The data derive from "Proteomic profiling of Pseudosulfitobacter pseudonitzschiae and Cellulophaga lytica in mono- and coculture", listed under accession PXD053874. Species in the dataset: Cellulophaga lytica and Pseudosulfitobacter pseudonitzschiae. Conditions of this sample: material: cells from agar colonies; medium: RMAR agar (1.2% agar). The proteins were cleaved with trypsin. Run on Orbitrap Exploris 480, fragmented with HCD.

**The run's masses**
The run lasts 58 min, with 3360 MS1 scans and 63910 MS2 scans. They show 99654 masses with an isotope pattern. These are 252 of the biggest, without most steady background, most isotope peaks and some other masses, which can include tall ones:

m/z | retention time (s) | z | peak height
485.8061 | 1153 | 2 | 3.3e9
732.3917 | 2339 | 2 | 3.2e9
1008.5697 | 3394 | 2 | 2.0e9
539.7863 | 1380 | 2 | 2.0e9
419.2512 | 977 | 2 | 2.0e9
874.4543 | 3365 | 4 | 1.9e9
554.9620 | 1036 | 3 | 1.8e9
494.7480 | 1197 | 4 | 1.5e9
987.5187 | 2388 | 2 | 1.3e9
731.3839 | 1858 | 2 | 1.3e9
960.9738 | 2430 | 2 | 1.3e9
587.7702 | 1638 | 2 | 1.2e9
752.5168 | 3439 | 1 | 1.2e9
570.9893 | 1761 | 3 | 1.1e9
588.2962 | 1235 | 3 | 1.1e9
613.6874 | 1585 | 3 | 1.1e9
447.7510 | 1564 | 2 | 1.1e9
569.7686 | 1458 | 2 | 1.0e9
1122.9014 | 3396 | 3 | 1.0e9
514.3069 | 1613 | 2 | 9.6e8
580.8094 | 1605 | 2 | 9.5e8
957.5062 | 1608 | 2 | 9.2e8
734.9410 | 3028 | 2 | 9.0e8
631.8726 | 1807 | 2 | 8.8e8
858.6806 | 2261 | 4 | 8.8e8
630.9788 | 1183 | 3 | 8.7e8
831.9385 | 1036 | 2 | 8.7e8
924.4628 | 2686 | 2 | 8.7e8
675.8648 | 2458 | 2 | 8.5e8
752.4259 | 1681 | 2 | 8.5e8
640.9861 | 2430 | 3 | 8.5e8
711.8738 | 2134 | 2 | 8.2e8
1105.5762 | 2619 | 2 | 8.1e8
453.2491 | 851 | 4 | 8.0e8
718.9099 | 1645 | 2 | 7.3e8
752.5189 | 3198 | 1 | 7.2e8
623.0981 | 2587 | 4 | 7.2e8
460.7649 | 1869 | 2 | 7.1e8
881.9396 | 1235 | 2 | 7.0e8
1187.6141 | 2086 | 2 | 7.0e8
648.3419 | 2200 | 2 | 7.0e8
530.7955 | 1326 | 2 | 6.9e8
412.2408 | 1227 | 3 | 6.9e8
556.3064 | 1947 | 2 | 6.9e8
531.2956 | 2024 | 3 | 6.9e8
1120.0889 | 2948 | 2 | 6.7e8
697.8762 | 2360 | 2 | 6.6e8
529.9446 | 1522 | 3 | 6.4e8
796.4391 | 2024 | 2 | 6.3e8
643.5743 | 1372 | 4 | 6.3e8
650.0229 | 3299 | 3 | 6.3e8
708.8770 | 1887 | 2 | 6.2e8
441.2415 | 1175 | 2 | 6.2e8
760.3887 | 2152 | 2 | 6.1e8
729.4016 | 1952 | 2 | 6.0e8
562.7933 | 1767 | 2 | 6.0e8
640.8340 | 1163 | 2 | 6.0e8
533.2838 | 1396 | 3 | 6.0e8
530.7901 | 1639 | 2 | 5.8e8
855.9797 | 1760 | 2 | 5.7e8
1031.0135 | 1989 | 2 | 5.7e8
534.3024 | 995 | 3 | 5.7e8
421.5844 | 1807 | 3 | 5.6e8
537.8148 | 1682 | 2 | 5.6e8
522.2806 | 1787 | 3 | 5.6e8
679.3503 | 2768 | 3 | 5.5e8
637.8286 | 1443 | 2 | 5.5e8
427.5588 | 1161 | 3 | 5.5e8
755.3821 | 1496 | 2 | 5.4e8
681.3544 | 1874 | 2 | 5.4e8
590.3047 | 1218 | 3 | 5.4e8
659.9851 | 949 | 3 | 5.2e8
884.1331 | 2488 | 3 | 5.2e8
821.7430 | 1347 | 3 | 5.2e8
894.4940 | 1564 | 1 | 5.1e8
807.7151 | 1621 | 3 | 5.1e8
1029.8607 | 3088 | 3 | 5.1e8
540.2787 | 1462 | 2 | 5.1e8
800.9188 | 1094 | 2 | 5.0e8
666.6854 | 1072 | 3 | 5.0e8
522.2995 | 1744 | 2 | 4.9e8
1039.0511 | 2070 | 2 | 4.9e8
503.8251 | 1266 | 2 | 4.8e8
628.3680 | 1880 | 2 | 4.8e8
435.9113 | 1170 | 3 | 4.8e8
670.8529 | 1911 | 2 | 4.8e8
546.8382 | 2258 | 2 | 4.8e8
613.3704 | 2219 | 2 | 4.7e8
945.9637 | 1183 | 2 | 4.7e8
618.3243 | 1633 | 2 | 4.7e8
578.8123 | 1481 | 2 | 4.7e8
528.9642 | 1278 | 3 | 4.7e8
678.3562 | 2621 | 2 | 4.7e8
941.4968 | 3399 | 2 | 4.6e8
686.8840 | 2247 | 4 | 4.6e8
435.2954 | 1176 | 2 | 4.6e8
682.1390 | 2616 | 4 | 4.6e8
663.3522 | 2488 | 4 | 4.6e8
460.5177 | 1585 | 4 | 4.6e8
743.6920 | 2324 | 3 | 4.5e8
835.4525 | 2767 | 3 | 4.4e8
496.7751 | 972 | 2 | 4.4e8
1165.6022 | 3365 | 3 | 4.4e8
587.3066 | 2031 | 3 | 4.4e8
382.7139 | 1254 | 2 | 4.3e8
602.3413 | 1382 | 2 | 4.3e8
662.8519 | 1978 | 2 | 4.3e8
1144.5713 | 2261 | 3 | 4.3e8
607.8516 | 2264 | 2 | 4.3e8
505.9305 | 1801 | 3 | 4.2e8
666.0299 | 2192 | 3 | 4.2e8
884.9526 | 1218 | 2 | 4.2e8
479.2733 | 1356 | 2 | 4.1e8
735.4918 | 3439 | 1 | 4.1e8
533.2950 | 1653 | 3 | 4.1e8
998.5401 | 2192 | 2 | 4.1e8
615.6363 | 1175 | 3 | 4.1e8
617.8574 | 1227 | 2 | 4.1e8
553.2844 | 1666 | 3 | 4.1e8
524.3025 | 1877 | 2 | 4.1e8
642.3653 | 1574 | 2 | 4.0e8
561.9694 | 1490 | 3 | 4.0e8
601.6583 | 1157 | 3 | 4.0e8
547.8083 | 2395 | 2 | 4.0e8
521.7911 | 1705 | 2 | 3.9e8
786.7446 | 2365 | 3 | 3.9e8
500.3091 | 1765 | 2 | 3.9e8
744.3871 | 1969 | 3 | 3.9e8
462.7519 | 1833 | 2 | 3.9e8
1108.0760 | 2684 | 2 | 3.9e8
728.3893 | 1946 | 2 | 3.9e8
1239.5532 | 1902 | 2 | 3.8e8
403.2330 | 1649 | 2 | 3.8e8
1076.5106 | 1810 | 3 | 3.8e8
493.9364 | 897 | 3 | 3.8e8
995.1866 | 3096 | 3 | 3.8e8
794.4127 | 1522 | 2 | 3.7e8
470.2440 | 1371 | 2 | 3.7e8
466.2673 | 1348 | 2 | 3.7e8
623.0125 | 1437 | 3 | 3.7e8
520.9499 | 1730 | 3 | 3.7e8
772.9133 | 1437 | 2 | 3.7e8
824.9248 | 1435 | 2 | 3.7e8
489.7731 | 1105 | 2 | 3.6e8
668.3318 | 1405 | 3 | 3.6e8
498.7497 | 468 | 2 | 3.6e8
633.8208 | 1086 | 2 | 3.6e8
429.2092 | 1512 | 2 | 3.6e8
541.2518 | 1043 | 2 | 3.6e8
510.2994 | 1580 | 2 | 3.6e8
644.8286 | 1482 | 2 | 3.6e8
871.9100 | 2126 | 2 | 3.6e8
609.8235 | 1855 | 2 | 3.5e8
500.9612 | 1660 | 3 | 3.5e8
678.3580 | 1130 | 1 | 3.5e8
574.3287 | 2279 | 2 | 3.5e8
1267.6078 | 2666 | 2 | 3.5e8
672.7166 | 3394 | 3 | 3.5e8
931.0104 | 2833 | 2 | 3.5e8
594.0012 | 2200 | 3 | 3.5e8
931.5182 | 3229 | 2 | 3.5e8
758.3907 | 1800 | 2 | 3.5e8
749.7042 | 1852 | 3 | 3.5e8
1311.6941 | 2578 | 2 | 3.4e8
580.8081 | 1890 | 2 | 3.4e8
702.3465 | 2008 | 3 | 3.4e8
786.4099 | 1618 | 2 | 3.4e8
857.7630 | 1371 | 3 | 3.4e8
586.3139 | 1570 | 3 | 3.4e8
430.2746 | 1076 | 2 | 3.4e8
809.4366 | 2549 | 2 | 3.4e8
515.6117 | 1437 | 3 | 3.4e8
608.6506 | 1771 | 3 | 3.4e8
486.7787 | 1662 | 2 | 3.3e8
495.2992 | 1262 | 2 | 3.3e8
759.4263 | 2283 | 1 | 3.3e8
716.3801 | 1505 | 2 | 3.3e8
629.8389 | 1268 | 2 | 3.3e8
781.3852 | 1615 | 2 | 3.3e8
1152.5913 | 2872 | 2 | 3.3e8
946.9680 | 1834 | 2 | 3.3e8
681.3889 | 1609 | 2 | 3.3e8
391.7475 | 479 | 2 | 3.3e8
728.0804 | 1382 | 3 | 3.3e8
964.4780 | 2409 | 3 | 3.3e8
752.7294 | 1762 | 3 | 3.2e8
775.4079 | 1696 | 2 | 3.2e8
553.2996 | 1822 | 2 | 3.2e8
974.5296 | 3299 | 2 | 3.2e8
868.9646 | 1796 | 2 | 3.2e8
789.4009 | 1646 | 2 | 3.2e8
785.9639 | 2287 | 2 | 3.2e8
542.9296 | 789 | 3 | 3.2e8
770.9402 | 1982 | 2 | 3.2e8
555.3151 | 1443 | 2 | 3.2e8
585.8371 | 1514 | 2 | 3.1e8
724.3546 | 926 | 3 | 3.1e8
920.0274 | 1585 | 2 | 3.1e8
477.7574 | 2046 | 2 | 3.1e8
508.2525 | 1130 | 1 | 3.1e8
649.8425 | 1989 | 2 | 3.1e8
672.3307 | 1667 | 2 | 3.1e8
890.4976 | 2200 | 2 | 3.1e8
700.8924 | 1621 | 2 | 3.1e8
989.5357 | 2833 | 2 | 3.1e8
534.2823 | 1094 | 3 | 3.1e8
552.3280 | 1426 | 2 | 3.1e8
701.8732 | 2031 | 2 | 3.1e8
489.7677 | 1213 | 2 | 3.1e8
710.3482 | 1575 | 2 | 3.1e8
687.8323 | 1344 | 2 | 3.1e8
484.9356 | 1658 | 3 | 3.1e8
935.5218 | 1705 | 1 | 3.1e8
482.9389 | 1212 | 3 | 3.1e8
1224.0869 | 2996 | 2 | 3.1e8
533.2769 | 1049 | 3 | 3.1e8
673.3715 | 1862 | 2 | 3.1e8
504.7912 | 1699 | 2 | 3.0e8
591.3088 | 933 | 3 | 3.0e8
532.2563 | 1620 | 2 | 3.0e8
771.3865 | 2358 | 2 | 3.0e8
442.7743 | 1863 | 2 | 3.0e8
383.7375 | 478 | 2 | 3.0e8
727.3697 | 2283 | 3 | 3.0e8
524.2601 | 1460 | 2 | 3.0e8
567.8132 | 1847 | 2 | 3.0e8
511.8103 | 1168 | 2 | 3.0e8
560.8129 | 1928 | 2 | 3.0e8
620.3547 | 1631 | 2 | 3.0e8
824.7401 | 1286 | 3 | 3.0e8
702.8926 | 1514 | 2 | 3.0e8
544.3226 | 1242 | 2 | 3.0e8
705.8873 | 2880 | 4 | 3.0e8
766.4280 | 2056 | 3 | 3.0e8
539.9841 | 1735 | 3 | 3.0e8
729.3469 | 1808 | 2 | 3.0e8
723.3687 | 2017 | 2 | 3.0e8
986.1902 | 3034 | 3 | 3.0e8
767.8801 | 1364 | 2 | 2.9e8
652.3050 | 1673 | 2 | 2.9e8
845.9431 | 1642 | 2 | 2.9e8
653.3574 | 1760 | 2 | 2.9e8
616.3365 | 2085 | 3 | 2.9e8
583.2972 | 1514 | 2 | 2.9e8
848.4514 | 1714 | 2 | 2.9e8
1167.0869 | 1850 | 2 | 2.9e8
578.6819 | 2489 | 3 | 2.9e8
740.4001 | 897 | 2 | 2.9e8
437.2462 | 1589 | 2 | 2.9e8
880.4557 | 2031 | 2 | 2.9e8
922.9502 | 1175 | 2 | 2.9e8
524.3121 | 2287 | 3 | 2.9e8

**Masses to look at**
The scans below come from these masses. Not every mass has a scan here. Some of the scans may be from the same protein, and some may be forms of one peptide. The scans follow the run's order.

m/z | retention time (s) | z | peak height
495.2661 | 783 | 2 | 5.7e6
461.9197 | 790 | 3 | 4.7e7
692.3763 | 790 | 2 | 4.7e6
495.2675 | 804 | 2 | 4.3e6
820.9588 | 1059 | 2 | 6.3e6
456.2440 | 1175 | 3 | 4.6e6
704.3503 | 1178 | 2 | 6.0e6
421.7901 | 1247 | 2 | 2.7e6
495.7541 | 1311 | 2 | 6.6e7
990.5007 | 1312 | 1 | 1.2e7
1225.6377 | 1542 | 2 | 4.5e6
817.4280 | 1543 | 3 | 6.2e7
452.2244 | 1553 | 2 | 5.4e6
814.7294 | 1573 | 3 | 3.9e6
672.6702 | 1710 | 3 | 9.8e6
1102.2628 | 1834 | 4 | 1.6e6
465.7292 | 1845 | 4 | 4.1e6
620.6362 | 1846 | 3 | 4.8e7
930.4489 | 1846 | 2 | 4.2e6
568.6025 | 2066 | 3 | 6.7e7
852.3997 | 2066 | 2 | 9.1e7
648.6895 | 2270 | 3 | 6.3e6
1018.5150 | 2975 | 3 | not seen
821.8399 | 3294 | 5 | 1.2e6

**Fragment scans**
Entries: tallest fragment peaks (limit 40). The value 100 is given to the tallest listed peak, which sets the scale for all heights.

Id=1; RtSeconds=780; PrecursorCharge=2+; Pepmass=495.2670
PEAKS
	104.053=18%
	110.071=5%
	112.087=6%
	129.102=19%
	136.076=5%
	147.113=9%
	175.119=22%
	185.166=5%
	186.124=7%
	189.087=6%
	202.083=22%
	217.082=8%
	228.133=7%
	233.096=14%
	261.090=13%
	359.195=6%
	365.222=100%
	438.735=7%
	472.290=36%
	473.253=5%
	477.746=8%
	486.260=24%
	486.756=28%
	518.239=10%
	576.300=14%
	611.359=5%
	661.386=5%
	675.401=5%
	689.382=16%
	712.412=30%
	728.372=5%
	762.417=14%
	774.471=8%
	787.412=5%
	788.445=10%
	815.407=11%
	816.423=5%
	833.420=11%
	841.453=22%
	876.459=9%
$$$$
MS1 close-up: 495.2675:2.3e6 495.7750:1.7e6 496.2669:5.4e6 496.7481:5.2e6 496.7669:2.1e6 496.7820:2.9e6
Ions assigned:
m/z 147.113: y1
m/z 576.300: y5
m/z 689.382: y6
m/z 788.445: y7
m/z 202.083: b2
m/z 129.102: y1-H2O
m/z 486.260: prec-H2O++
m/z 486.756: prec-NH3++
Match: SNVLTQEAK (98%)
From: tRNA (Guanine-N1)-methyltransferase (Celly_0010, F0REQ3)

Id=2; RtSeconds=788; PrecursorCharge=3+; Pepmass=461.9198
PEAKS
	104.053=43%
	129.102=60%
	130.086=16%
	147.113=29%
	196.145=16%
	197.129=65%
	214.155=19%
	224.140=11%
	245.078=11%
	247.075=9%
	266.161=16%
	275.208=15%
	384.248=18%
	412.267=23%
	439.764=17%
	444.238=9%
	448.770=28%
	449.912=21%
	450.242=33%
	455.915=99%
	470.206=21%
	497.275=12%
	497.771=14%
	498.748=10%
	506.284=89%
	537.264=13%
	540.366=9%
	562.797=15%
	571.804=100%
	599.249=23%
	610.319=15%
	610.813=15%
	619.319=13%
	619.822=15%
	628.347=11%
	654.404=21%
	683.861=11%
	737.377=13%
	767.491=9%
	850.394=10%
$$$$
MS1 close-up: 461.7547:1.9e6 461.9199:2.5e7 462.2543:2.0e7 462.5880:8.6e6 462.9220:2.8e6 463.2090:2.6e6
Ions assigned:
m/z 147.113: y1
m/z 275.208: y2
m/z 412.267: y3
m/z 540.366: y4
m/z 654.404: y5
m/z 767.491: y6
m/z 384.248: y6++
m/z 448.770: y7++
m/z 506.284: y8++
m/z 571.804: y9++
m/z 628.347: y10++
m/z 619.319: b10++
m/z 129.102: y1-H2O
m/z 130.086: y1-NH3
m/z 439.764: y7-H2O++
m/z 497.275: y8-H2O++
m/z 497.771: y8-NH3++
m/z 562.797: y9-H2O++
m/z 224.140: b2-H2O
m/z 470.206: b4-H2O
m/z 599.249: b5-H2O
m/z 610.319: b10-H2O++
m/z 610.813: b10-NH3++
m/z 214.155: a2
m/z 455.915: prec-H2O+++
m/z 245.078: internal DE
m/z 247.075: internal MD
m/z 266.161: internal KH
m/z 104.053: imm M
m/z 619.822: b10++ isotope
Match: QLMDELNKHKK (99%)
From: tRNA (Guanine-N1)-methyltransferase (Celly_0010, F0REQ3)

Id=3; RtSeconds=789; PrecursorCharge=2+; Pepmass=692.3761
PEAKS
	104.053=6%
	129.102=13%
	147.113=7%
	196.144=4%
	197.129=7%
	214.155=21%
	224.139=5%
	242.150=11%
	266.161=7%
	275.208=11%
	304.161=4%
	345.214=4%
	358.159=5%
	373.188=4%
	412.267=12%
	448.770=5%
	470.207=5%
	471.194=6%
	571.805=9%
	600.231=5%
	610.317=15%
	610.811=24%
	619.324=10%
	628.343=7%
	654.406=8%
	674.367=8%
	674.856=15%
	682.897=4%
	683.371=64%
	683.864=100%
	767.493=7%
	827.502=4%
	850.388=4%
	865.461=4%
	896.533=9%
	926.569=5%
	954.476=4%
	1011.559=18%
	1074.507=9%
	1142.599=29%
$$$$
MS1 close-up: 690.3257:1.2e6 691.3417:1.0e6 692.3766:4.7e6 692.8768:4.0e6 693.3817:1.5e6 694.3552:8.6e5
The same neutral mass as scan 2, in a different charge state and at about the same time. The peaks in common include scan 2's y1, y2, y3, y5, y6, y7++, y9++ and y10++.
Ions assigned:
m/z 147.113: y1
m/z 275.208: y2
m/z 412.267: y3
m/z 654.406: y5
m/z 767.493: y6
m/z 896.533: y7
m/z 448.770: y7++
m/z 1011.559: y8
m/z 1142.599: y9
m/z 571.805: y9++
m/z 628.343: y10++
m/z 242.150: b2
m/z 373.188: b3
m/z 619.324: b10++
m/z 129.102: y1-H2O
m/z 224.139: b2-H2O
m/z 470.207: b4-H2O
m/z 471.194: b4-NH3
m/z 600.231: b5-NH3
m/z 954.476: b8-H2O
m/z 610.317: b10-H2O++
m/z 610.811: b10-NH3++
m/z 214.155: a2
m/z 683.371: prec-H2O++
m/z 683.864: prec-NH3++
m/z 266.161: internal KH
m/z 358.159: internal DEL
m/z 104.053: imm M
Match: QLMDELNKHKK (99%)
From: tRNA (Guanine-N1)-methyltransferase (Celly_0010, F0REQ3)

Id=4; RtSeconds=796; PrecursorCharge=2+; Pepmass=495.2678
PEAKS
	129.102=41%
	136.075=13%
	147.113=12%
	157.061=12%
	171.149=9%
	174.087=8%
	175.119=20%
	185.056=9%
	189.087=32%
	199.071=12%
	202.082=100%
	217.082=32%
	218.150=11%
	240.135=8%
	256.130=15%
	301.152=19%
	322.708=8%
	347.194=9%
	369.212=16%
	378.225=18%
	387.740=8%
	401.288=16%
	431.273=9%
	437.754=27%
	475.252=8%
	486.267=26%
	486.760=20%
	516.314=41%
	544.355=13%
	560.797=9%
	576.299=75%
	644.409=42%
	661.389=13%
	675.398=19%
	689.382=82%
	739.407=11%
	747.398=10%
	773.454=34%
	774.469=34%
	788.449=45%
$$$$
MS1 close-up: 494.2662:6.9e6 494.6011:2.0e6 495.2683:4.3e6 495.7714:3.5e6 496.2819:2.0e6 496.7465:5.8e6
The same precursor as scan 1 and at about the same time. Recurring here: scan 1's b2, y1, y5, y6 and y7.
Ions assigned:
m/z 147.113: y1
m/z 218.150: y2
m/z 347.194: y3
m/z 475.252: y4
m/z 576.299: y5
m/z 689.382: y6
m/z 788.449: y7
m/z 202.082: b2
m/z 301.152: b3
m/z 129.102: y1-H2O
m/z 185.056: b2-NH3
m/z 174.087: a2
m/z 486.267: prec-H2O++
m/z 486.760: prec-NH3++
Match: SNVLTQEAK (99%)
From: tRNA (Guanine-N1)-methyltransferase (Celly_0010, F0REQ3)

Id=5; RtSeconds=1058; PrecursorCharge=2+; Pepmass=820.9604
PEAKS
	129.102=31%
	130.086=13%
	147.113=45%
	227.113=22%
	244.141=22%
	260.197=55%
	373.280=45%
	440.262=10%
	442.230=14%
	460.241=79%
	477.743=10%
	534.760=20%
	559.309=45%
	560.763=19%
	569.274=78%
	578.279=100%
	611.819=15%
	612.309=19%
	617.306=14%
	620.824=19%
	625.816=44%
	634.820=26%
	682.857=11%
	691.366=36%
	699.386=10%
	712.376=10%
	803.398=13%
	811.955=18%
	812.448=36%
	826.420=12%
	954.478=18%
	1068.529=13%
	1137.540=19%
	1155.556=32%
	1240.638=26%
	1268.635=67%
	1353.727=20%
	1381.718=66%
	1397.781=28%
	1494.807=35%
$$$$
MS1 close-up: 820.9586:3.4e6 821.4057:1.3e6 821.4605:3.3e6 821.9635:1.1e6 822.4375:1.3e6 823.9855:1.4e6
Ions assigned: -
Match: unidentified

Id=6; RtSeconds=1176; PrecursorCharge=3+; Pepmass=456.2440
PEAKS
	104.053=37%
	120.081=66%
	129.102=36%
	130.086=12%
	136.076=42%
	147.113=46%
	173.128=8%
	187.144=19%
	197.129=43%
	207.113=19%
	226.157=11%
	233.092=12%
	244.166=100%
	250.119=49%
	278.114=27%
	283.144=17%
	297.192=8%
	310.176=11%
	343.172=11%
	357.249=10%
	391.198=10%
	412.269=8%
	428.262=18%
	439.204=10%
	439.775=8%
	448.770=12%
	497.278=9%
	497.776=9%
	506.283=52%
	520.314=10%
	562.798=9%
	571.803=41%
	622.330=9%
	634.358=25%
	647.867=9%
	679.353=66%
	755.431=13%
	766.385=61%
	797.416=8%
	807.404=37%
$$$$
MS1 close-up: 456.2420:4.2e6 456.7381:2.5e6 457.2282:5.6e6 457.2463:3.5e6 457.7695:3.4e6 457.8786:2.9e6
Relative to scan 2, this peptide measures about 17.03 Da lighter. The peaks in common include that scan's y1, y3, y7++, y8++ and y9++.
Ions assigned:
m/z 147.113: y1
m/z 412.269: y3
m/z 448.770: y7++
m/z 506.283: y8++
m/z 571.803: y9++
m/z 129.102: y1-H2O
m/z 130.086: y1-NH3
m/z 497.278: y8-H2O++
m/z 562.798: y9-H2O++
m/z 207.113: b2-H2O
m/z 197.129: a2
m/z 104.053: imm M
m/z 497.776: y8-H2O++ isotope
Match: [Gln->pyro-Glu]-QLMDELNKHKK (99%)
From: tRNA (Guanine-N1)-methyltransferase (Celly_0010, F0REQ3)
Likely also present: NYNYIPK, 2+, precursor 456.23. Ions: y2 244.166, b2 278.114, y3 357.249, y4 520.314, y5 634.358, y6 797.416

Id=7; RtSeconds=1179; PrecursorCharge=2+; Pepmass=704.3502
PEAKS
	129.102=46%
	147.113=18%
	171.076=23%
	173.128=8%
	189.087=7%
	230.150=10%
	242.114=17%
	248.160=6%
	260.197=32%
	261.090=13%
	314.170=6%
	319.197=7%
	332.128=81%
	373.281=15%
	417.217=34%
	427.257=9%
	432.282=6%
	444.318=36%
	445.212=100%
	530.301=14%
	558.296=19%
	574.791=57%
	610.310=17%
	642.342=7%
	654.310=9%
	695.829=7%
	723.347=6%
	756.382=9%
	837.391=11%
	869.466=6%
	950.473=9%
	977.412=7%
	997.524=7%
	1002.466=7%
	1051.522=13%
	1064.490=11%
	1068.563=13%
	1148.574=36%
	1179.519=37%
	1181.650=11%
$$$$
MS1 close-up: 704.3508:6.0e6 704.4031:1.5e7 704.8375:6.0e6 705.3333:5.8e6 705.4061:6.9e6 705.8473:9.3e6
Ions assigned:
m/z 147.113: y1
m/z 723.347: y5
m/z 837.391: y6
m/z 950.473: y7
m/z 1051.522: y8
m/z 1148.574: y9
m/z 574.791: y9++
m/z 610.310: y10++
m/z 189.087: b2
m/z 129.102: y1-H2O
m/z 171.076: b2-H2O
m/z 242.114: b3-H2O
m/z 695.829: prec-NH3++
Match: STAPTINHFYEK (99%)
From: Metal dependent phosphohydrolase (Celly_1602, F0RA82)

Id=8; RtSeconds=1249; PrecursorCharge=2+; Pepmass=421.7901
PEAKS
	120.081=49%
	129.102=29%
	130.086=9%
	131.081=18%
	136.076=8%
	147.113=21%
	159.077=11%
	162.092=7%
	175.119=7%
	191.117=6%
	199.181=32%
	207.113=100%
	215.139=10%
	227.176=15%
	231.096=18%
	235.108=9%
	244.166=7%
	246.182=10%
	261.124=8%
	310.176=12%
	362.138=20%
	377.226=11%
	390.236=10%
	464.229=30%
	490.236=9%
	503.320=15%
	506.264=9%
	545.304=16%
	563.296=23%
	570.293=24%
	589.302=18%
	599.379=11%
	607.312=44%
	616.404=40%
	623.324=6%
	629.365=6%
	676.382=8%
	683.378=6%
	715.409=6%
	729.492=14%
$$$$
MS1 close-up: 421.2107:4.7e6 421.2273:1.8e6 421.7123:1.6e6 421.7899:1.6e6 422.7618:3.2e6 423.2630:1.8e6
Ions assigned:
m/z 147.113: y1
m/z 390.236: y3
m/z 503.320: y4
m/z 616.404: y5
m/z 729.492: y6
m/z 227.176: b2
m/z 129.102: y1-H2O
m/z 130.086: y1-NH3
m/z 599.379: y5-NH3
m/z 199.181: a2
Match: LLLLKDK (99%)
From: Metal dependent phosphohydrolase (Celly_1602, F0RA82)
Likely also present: M[Oxidation]KDVVIVSMAR, 3+, precursor 422.23. Ions: y1 175.119, y4 464.229, b4 490.236, y5 563.296, b5 589.302, y6 676.382

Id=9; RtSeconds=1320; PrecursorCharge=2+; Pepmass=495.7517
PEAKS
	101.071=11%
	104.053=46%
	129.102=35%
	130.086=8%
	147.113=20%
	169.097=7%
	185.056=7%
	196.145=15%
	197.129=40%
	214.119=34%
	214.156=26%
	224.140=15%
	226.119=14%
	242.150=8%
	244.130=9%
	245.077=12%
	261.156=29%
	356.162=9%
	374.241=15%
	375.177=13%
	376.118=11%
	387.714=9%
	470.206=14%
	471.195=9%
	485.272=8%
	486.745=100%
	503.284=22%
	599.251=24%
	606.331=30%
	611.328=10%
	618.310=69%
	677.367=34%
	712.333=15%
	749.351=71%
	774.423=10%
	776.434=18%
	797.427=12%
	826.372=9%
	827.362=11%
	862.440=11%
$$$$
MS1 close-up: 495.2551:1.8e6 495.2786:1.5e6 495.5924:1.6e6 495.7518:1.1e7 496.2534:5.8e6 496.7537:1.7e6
Compared with scan 2, this peptide measures about 393.25 Da lighter. Recurring here: that scan's y1. Shifted by that mass, divided by the ion's charge: that scan's y5 to 261.156 (y2 here), y6 to 374.241 (y3 here), y9++ to 375.177 (y6++ here).
Ions assigned:
m/z 147.113: y1
m/z 261.156: y2
m/z 374.241: y3
m/z 503.284: y4
m/z 618.310: y5
m/z 749.351: y6
m/z 375.177: y6++
m/z 862.440: y7
m/z 242.150: b2
m/z 129.102: y1-H2O
m/z 130.086: y1-NH3
m/z 244.130: y2-NH3
m/z 485.272: y4-H2O
m/z 224.140: b2-H2O
m/z 356.162: b3-NH3
m/z 470.206: b4-H2O
m/z 471.195: b4-NH3
m/z 599.251: b5-H2O
m/z 712.333: b6-H2O
m/z 826.372: b7-H2O
m/z 827.362: b7-NH3
m/z 101.071: a1
m/z 214.156: a2
m/z 486.745: prec-H2O++
m/z 245.077: internal DE
m/z 376.118: internal MDE
m/z 104.053: imm M
Match: QLMDELNK (99%)
From: tRNA (Guanine-N1)-methyltransferase (Celly_0010, F0REQ3)

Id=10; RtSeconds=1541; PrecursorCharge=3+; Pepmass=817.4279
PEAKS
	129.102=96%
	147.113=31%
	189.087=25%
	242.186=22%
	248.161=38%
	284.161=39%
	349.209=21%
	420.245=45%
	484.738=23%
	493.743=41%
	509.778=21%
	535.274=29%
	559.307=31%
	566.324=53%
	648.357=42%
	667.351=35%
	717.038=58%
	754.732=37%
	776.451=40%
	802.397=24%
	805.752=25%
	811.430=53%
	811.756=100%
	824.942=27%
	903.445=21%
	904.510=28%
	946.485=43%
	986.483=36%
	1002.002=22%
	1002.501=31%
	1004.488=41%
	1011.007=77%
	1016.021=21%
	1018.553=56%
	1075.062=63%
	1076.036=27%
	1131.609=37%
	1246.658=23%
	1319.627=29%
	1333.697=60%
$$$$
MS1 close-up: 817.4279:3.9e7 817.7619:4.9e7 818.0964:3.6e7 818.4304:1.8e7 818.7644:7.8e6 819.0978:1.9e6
Ions assigned:
m/z 147.113: y1
m/z 248.161: y2
m/z 349.209: y3
m/z 420.245: y4
m/z 535.274: y5
m/z 648.357: y6
m/z 776.451: y7
m/z 904.510: y8
m/z 1018.553: y9
m/z 509.778: y9++
m/z 566.324: y10++
m/z 189.087: b2
m/z 129.102: y1-H2O
m/z 284.161: b3-H2O
Match: STINEQEGTIENLNQKLDATTK at M+3 (50%); alternatively STINEQEGTIEN[Deamidated]LNQKLDATTK at M+2 (40%)
The 1 Da shift has two readings: isotope or deamidation.
From: tRNA (Guanine-N1)-methyltransferase (Celly_0010, F0REQ3)

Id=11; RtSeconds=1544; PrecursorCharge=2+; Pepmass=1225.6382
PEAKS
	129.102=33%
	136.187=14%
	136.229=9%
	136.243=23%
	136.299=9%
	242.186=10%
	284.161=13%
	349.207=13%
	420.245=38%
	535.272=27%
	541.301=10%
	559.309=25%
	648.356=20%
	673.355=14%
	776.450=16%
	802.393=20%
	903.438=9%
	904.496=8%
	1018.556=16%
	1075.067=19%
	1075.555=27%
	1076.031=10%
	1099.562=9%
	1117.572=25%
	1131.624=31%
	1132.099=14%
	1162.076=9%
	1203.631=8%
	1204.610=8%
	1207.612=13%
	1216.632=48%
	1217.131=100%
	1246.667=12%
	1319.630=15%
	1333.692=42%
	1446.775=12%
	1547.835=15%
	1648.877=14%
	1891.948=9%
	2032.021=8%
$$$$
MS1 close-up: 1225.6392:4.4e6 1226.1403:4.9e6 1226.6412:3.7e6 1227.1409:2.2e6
Ions assigned:
m/z 349.207: y3
m/z 420.245: y4
m/z 535.272: y5
m/z 648.356: y6
m/z 776.450: y7
m/z 1018.556: y9
m/z 2032.021: y18
m/z 129.102: y1-H2O
m/z 284.161: b3-H2O
Match: STINEQEGTIENLNQKLDATTK at M+3 (60%); alternatively STINEQEGTIEN[Deamidated]LNQKLDATTK at M+2 (25%)
The 1 Da shift has two readings: isotope or deamidation.
From: tRNA (Guanine-N1)-methyltransferase (Celly_0010, F0REQ3)

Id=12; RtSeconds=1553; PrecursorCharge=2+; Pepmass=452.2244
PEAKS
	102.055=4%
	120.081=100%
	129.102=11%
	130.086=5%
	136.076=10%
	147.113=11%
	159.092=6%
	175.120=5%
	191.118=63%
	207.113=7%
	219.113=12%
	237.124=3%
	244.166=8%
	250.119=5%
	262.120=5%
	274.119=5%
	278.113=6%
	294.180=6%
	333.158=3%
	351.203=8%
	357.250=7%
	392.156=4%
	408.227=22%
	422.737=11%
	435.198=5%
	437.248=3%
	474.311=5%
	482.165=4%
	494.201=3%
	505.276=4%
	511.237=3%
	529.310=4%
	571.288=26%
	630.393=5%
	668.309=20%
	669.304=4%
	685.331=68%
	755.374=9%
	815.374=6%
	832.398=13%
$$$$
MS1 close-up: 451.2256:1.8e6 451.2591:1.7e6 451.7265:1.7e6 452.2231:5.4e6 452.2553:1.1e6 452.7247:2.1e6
Ions assigned:
m/z 147.113: y1
m/z 294.180: y2
m/z 351.203: y3
m/z 408.227: y4
m/z 571.288: y5
m/z 685.331: y6
m/z 832.398: y7
m/z 219.113: b2
m/z 333.158: b3
m/z 129.102: y1-H2O
m/z 130.086: y1-NH3
m/z 668.309: y6-NH3
m/z 815.374: y7-NH3
m/z 191.118: a2
m/z 250.119: internal NY-CO
m/z 262.120: internal FN
m/z 278.113: internal NY
m/z 392.156: internal NYGG
m/z 120.081: imm F
m/z 136.076: imm Y
Match: AFNYGGFK (99%)
From: Metal dependent phosphohydrolase (Celly_1602, F0RA82)

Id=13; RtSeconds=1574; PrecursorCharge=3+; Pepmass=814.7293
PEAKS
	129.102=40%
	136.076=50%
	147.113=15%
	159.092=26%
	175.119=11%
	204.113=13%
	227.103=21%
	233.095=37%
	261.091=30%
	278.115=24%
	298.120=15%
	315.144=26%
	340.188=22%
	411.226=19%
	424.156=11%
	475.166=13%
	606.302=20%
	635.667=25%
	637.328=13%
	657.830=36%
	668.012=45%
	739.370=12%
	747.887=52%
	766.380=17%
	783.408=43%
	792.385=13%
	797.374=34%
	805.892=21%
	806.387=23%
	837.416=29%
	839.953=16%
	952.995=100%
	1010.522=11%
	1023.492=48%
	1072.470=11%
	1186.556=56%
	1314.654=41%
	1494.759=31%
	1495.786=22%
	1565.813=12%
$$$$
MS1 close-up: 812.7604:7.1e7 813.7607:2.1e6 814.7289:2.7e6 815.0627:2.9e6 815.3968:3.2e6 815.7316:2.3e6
Ions assigned:
m/z 147.113: y1
m/z 1494.759: y12
m/z 747.887: y12++
m/z 1565.813: y13
m/z 783.408: y13++
m/z 839.953: y14++
m/z 952.995: y16++
m/z 261.091: b2
m/z 424.156: b3
m/z 129.102: y1-H2O
m/z 739.370: y12-NH3++
m/z 233.095: a2
m/z 340.188: internal PEI
m/z 411.226: internal PEIA
m/z 136.076: imm Y
Match: EMYNPEIAPNLNMTKEEYKK (90%)
From: Metal dependent phosphohydrolase (Celly_1602, F0RA82)

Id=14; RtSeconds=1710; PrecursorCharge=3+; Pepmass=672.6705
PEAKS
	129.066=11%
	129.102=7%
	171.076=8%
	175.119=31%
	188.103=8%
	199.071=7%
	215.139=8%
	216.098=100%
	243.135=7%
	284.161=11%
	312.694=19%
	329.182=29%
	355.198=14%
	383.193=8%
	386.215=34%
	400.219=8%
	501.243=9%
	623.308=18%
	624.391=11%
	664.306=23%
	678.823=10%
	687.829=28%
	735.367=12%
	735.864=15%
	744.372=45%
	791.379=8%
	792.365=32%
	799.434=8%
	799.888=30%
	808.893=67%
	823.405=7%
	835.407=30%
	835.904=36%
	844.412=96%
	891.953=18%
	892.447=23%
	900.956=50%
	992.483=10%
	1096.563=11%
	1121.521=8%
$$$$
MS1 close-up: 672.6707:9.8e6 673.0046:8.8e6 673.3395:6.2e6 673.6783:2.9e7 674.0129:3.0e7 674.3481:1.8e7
Ions assigned:
m/z 175.119: y1
m/z 312.694: y4++
m/z 623.308: y9++
m/z 687.829: y10++
m/z 744.372: y11++
m/z 808.893: y12++
m/z 844.412: y13++
m/z 900.956: y14++
m/z 216.098: b2
m/z 329.182: b3
m/z 400.219: b4
m/z 678.823: y10-H2O++
m/z 735.367: y11-H2O++
m/z 735.864: y11-NH3++
m/z 799.888: y12-H2O++
m/z 835.407: y13-H2O++
m/z 835.904: y13-NH3++
m/z 891.953: y14-H2O++
m/z 892.447: y14-NH3++
m/z 199.071: b2-NH3
m/z 383.193: b4-NH3
m/z 188.103: a2
m/z 215.139: internal EL-CO
m/z 243.135: internal EL
Match: TNLAELETEFEDHRRR (99%)
From: tRNA (Guanine-N1)-methyltransferase (Celly_0010, F0REQ3)

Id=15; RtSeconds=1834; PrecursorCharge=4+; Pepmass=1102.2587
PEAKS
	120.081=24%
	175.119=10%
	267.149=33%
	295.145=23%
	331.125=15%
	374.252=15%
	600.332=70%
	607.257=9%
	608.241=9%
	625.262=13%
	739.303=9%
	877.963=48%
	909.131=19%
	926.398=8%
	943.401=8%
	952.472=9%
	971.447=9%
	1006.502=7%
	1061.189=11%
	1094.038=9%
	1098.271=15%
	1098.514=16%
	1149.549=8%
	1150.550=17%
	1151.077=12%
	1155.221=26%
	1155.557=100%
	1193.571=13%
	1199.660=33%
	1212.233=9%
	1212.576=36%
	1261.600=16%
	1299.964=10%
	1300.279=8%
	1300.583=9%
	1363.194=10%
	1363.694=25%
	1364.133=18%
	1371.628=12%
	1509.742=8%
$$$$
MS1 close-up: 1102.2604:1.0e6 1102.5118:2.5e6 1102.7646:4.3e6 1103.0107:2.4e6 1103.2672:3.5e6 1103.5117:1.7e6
Ions assigned: -
Match: unknown

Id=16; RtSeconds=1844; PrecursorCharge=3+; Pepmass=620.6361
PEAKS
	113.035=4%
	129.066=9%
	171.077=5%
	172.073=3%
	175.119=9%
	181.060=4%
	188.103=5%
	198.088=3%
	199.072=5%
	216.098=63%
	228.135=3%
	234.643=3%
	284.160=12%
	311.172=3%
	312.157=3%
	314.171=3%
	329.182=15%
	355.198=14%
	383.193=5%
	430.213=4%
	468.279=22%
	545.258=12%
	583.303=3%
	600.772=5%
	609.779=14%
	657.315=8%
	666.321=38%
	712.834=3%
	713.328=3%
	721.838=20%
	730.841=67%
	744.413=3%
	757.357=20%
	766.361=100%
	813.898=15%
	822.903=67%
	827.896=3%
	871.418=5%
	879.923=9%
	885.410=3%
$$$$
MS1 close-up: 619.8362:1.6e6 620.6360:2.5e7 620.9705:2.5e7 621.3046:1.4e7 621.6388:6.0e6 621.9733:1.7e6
Compared with scan 14, this peptide measures about 156.10 Da lighter. Recurring here: that scan's b2, b3 and y1. Moved by the same mass, divided by the ion's charge: that scan's y4++ to 234.643 (y3++ here), y9++ to 545.258 (y8++ here), y10++ to 609.779 (y9++ here), y11++ to 666.321 (y10++ here), y12++ to 730.841 (y11++ here).
Ions assigned:
m/z 175.119: y1
m/z 468.279: y3
m/z 234.643: y3++
m/z 583.303: y4
m/z 430.213: y6++
m/z 545.258: y8++
m/z 609.779: y9++
m/z 666.321: y10++
m/z 730.841: y11++
m/z 766.361: y12++
m/z 822.903: y13++
m/z 879.923: y14++
m/z 216.098: b2
m/z 329.182: b3
m/z 600.772: y9-H2O++
m/z 657.315: y10-H2O++
m/z 721.838: y11-H2O++
m/z 757.357: y12-H2O++
m/z 813.898: y13-H2O++
m/z 871.418: y14-NH3++
m/z 198.088: b2-H2O
m/z 199.072: b2-NH3
m/z 311.172: b3-H2O
m/z 312.157: b3-NH3
m/z 383.193: b4-NH3
m/z 188.103: a2
m/z 228.135: internal NL
m/z 314.171: internal LAE
Match: TNLAELETEFEDHRR (99%)
From: tRNA (Guanine-N1)-methyltransferase (Celly_0010, F0REQ3)

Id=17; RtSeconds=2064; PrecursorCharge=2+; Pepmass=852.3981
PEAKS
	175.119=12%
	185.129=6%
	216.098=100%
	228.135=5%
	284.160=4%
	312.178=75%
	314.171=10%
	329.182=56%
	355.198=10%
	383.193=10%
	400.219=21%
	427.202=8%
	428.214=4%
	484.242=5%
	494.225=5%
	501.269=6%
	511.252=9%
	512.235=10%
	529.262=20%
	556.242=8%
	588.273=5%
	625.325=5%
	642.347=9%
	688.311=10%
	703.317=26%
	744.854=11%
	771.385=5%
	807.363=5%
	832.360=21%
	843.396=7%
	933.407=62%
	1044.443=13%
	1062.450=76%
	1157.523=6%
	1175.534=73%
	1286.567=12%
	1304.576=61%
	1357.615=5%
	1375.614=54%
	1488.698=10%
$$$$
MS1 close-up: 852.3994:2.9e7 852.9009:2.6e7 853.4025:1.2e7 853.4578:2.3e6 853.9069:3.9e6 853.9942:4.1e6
Relative to scan 16, this peptide measures about 156.10 Da lighter. Shared peaks include that scan's b2, b3 and y1. Shifted by that mass, divided by the ion's charge: that scan's y3 to 312.178 (y2 here), y4 to 427.202 (y3 here), y10++ to 588.273 (y9++ here), y12++ to 688.311 (y11++ here), y13++ to 744.854 (y12++ here).
Ions assigned:
m/z 175.119: y1
m/z 312.178: y2
m/z 427.202: y3
m/z 556.242: y4
m/z 703.317: y5
m/z 832.360: y6
m/z 933.407: y7
m/z 1062.450: y8
m/z 1175.534: y9
m/z 588.273: y9++
m/z 1304.576: y10
m/z 1375.614: y11
m/z 688.311: y11++
m/z 1488.698: y12
m/z 744.854: y12++
m/z 216.098: b2
m/z 329.182: b3
m/z 400.219: b4
m/z 529.262: b5
m/z 642.347: b6
m/z 771.385: b7
m/z 1044.443: y8-H2O
m/z 1157.523: y9-H2O
m/z 1286.567: y10-H2O
m/z 1357.615: y11-H2O
m/z 383.193: b4-NH3
m/z 511.252: b5-H2O
m/z 512.235: b5-NH3
m/z 625.325: b6-NH3
m/z 501.269: a5
m/z 843.396: prec-H2O++
m/z 185.129: internal LA
m/z 228.135: internal NL
m/z 314.171: internal LAE
m/z 428.214: internal NLAE
Match: TNLAELETEFEDHR (99%)
From: tRNA (Guanine-N1)-methyltransferase (Celly_0010, F0REQ3)

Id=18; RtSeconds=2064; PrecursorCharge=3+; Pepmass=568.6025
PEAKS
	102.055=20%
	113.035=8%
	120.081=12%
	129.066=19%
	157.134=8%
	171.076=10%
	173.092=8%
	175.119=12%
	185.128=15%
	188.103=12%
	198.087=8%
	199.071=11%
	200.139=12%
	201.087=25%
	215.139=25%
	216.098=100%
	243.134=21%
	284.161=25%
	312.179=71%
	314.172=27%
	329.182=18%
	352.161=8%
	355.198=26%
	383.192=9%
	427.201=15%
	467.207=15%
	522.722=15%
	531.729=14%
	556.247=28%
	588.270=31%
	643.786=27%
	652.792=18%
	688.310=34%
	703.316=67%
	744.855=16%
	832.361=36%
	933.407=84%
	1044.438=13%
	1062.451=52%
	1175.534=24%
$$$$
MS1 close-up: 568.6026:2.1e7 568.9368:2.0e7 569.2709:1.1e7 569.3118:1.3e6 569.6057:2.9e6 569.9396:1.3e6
Same neutral mass as scan 17, at another charge and at about the same time. Recurring here: scan 17's y5, y6, y7, y8, y9, y9++, y11++ and y12++.
Ions assigned:
m/z 175.119: y1
m/z 312.179: y2
m/z 427.201: y3
m/z 556.247: y4
m/z 703.316: y5
m/z 352.161: y5++
m/z 832.361: y6
m/z 933.407: y7
m/z 467.207: y7++
m/z 1062.451: y8
m/z 531.729: y8++
m/z 1175.534: y9
m/z 588.270: y9++
m/z 652.792: y10++
m/z 688.310: y11++
m/z 744.855: y12++
m/z 216.098: b2
m/z 329.182: b3
m/z 1044.438: y8-H2O
m/z 522.722: y8-H2O++
m/z 643.786: y10-H2O++
m/z 198.087: b2-H2O
m/z 199.071: b2-NH3
m/z 383.192: b4-NH3
m/z 188.103: a2
m/z 157.134: internal LA-CO
m/z 173.092: internal AE-CO
m/z 185.128: internal LA
m/z 201.087: internal AE
m/z 215.139: internal EL-CO
m/z 243.134: internal EL
m/z 314.172: internal LAE
m/z 102.055: imm E
m/z 120.081: imm F
Match: TNLAELETEFEDHR (99%)
From: tRNA (Guanine-N1)-methyltransferase (Celly_0010, F0REQ3)

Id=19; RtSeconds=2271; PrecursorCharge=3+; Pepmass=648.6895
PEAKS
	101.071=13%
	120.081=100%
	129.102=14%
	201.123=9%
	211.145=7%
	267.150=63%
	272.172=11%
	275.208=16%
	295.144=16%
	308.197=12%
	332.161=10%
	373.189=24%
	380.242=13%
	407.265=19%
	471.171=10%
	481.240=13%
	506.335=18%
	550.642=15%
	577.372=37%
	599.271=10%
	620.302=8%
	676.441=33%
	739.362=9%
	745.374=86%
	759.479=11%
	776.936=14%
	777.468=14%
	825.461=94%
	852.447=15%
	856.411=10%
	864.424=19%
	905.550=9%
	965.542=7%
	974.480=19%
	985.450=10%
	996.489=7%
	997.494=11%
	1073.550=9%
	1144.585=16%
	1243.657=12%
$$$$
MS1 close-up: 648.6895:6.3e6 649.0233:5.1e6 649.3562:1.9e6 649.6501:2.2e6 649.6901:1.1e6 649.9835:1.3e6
Ions assigned: -
Match: not identified

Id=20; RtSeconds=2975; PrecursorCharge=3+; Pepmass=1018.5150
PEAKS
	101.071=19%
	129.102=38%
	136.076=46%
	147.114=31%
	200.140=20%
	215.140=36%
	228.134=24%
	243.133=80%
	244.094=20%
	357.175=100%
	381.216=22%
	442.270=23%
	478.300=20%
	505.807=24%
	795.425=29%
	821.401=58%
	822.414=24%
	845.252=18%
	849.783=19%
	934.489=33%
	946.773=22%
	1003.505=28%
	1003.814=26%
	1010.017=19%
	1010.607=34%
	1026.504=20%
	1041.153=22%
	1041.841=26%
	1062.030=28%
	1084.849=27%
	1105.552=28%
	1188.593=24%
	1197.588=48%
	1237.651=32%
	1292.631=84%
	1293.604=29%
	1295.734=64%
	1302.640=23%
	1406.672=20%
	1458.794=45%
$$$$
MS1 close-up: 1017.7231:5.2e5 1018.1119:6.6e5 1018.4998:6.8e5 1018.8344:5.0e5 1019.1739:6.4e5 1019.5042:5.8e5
Ions assigned: -
Match: unknown

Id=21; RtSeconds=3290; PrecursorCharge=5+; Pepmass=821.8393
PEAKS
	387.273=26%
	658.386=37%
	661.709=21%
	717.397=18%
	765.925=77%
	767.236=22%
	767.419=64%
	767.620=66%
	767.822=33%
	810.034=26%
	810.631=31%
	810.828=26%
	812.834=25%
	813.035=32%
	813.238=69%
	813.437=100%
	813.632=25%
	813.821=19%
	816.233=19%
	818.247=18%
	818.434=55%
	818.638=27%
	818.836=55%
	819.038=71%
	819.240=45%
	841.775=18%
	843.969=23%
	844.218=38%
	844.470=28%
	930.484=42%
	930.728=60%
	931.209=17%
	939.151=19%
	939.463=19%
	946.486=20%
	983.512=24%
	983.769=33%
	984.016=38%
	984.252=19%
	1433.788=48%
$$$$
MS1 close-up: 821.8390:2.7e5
Ions assigned: -
Match: unknown

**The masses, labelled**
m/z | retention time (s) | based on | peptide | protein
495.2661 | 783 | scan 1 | SNVLTQEAK | tRNA (Guanine-N1)-methyltransferase (F0REQ3)
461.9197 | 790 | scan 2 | QLMDELNKHKK | tRNA (Guanine-N1)-methyltransferase (F0REQ3)
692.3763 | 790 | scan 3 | QLMDELNKHKK | tRNA (Guanine-N1)-methyltransferase (F0REQ3)
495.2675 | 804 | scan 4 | SNVLTQEAK | tRNA (Guanine-N1)-methyltransferase (F0REQ3)
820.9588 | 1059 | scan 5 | no label | -
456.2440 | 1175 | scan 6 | [Gln->pyro-Glu]-QLMDELNKHKK | tRNA (Guanine-N1)-methyltransferase (F0REQ3)
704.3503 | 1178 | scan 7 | STAPTINHFYEK | Metal dependent phosphohydrolase (F0RA82)
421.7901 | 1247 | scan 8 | LLLLKDK | Metal dependent phosphohydrolase (F0RA82)
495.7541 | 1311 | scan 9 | QLMDELNK | tRNA (Guanine-N1)-methyltransferase (F0REQ3)
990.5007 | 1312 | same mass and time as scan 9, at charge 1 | QLMDELNK | tRNA (Guanine-N1)-methyltransferase (F0REQ3)
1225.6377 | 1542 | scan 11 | STINEQEGTIENLNQKLDATTK at M+3 (uncertain) | tRNA (Guanine-N1)-methyltransferase (F0REQ3)
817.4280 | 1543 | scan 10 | STINEQEGTIENLNQKLDATTK at M+3 (uncertain) | tRNA (Guanine-N1)-methyltransferase (F0REQ3)
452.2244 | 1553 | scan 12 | AFNYGGFK | Metal dependent phosphohydrolase (F0RA82)
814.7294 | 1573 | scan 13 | EMYNPEIAPNLNMTKEEYKK | Metal dependent phosphohydrolase (F0RA82)
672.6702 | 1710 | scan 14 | TNLAELETEFEDHRRR | tRNA (Guanine-N1)-methyltransferase (F0REQ3)
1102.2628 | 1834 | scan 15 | no label | -
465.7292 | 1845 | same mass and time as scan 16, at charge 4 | TNLAELETEFEDHRR | tRNA (Guanine-N1)-methyltransferase (F0REQ3)
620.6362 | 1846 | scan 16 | TNLAELETEFEDHRR | tRNA (Guanine-N1)-methyltransferase (F0REQ3)
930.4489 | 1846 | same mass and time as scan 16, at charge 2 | TNLAELETEFEDHRR | tRNA (Guanine-N1)-methyltransferase (F0REQ3)
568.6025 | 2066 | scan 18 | TNLAELETEFEDHR | tRNA (Guanine-N1)-methyltransferase (F0REQ3)
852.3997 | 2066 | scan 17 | TNLAELETEFEDHR | tRNA (Guanine-N1)-methyltransferase (F0REQ3)
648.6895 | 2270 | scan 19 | no label | -
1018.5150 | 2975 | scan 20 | no label | -
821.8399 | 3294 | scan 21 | no label | -

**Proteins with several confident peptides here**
- Scans 1, 2, 3, 4, 6, 9, 10, 11, 14, 16, 17 and 18: 7 peptides of tRNA (Guanine-N1)-methyltransferase (Celly_0010, F0REQ3). These scans cover residues 93-114, 163-187 and 198-208 of its 208 residues.
- Scans 7, 8, 12 and 13: 4 peptides of Metal dependent phosphohydrolase (Celly_1602, F0RA82). These scans cover residues 143-150 and 153-191 of its 223 residues.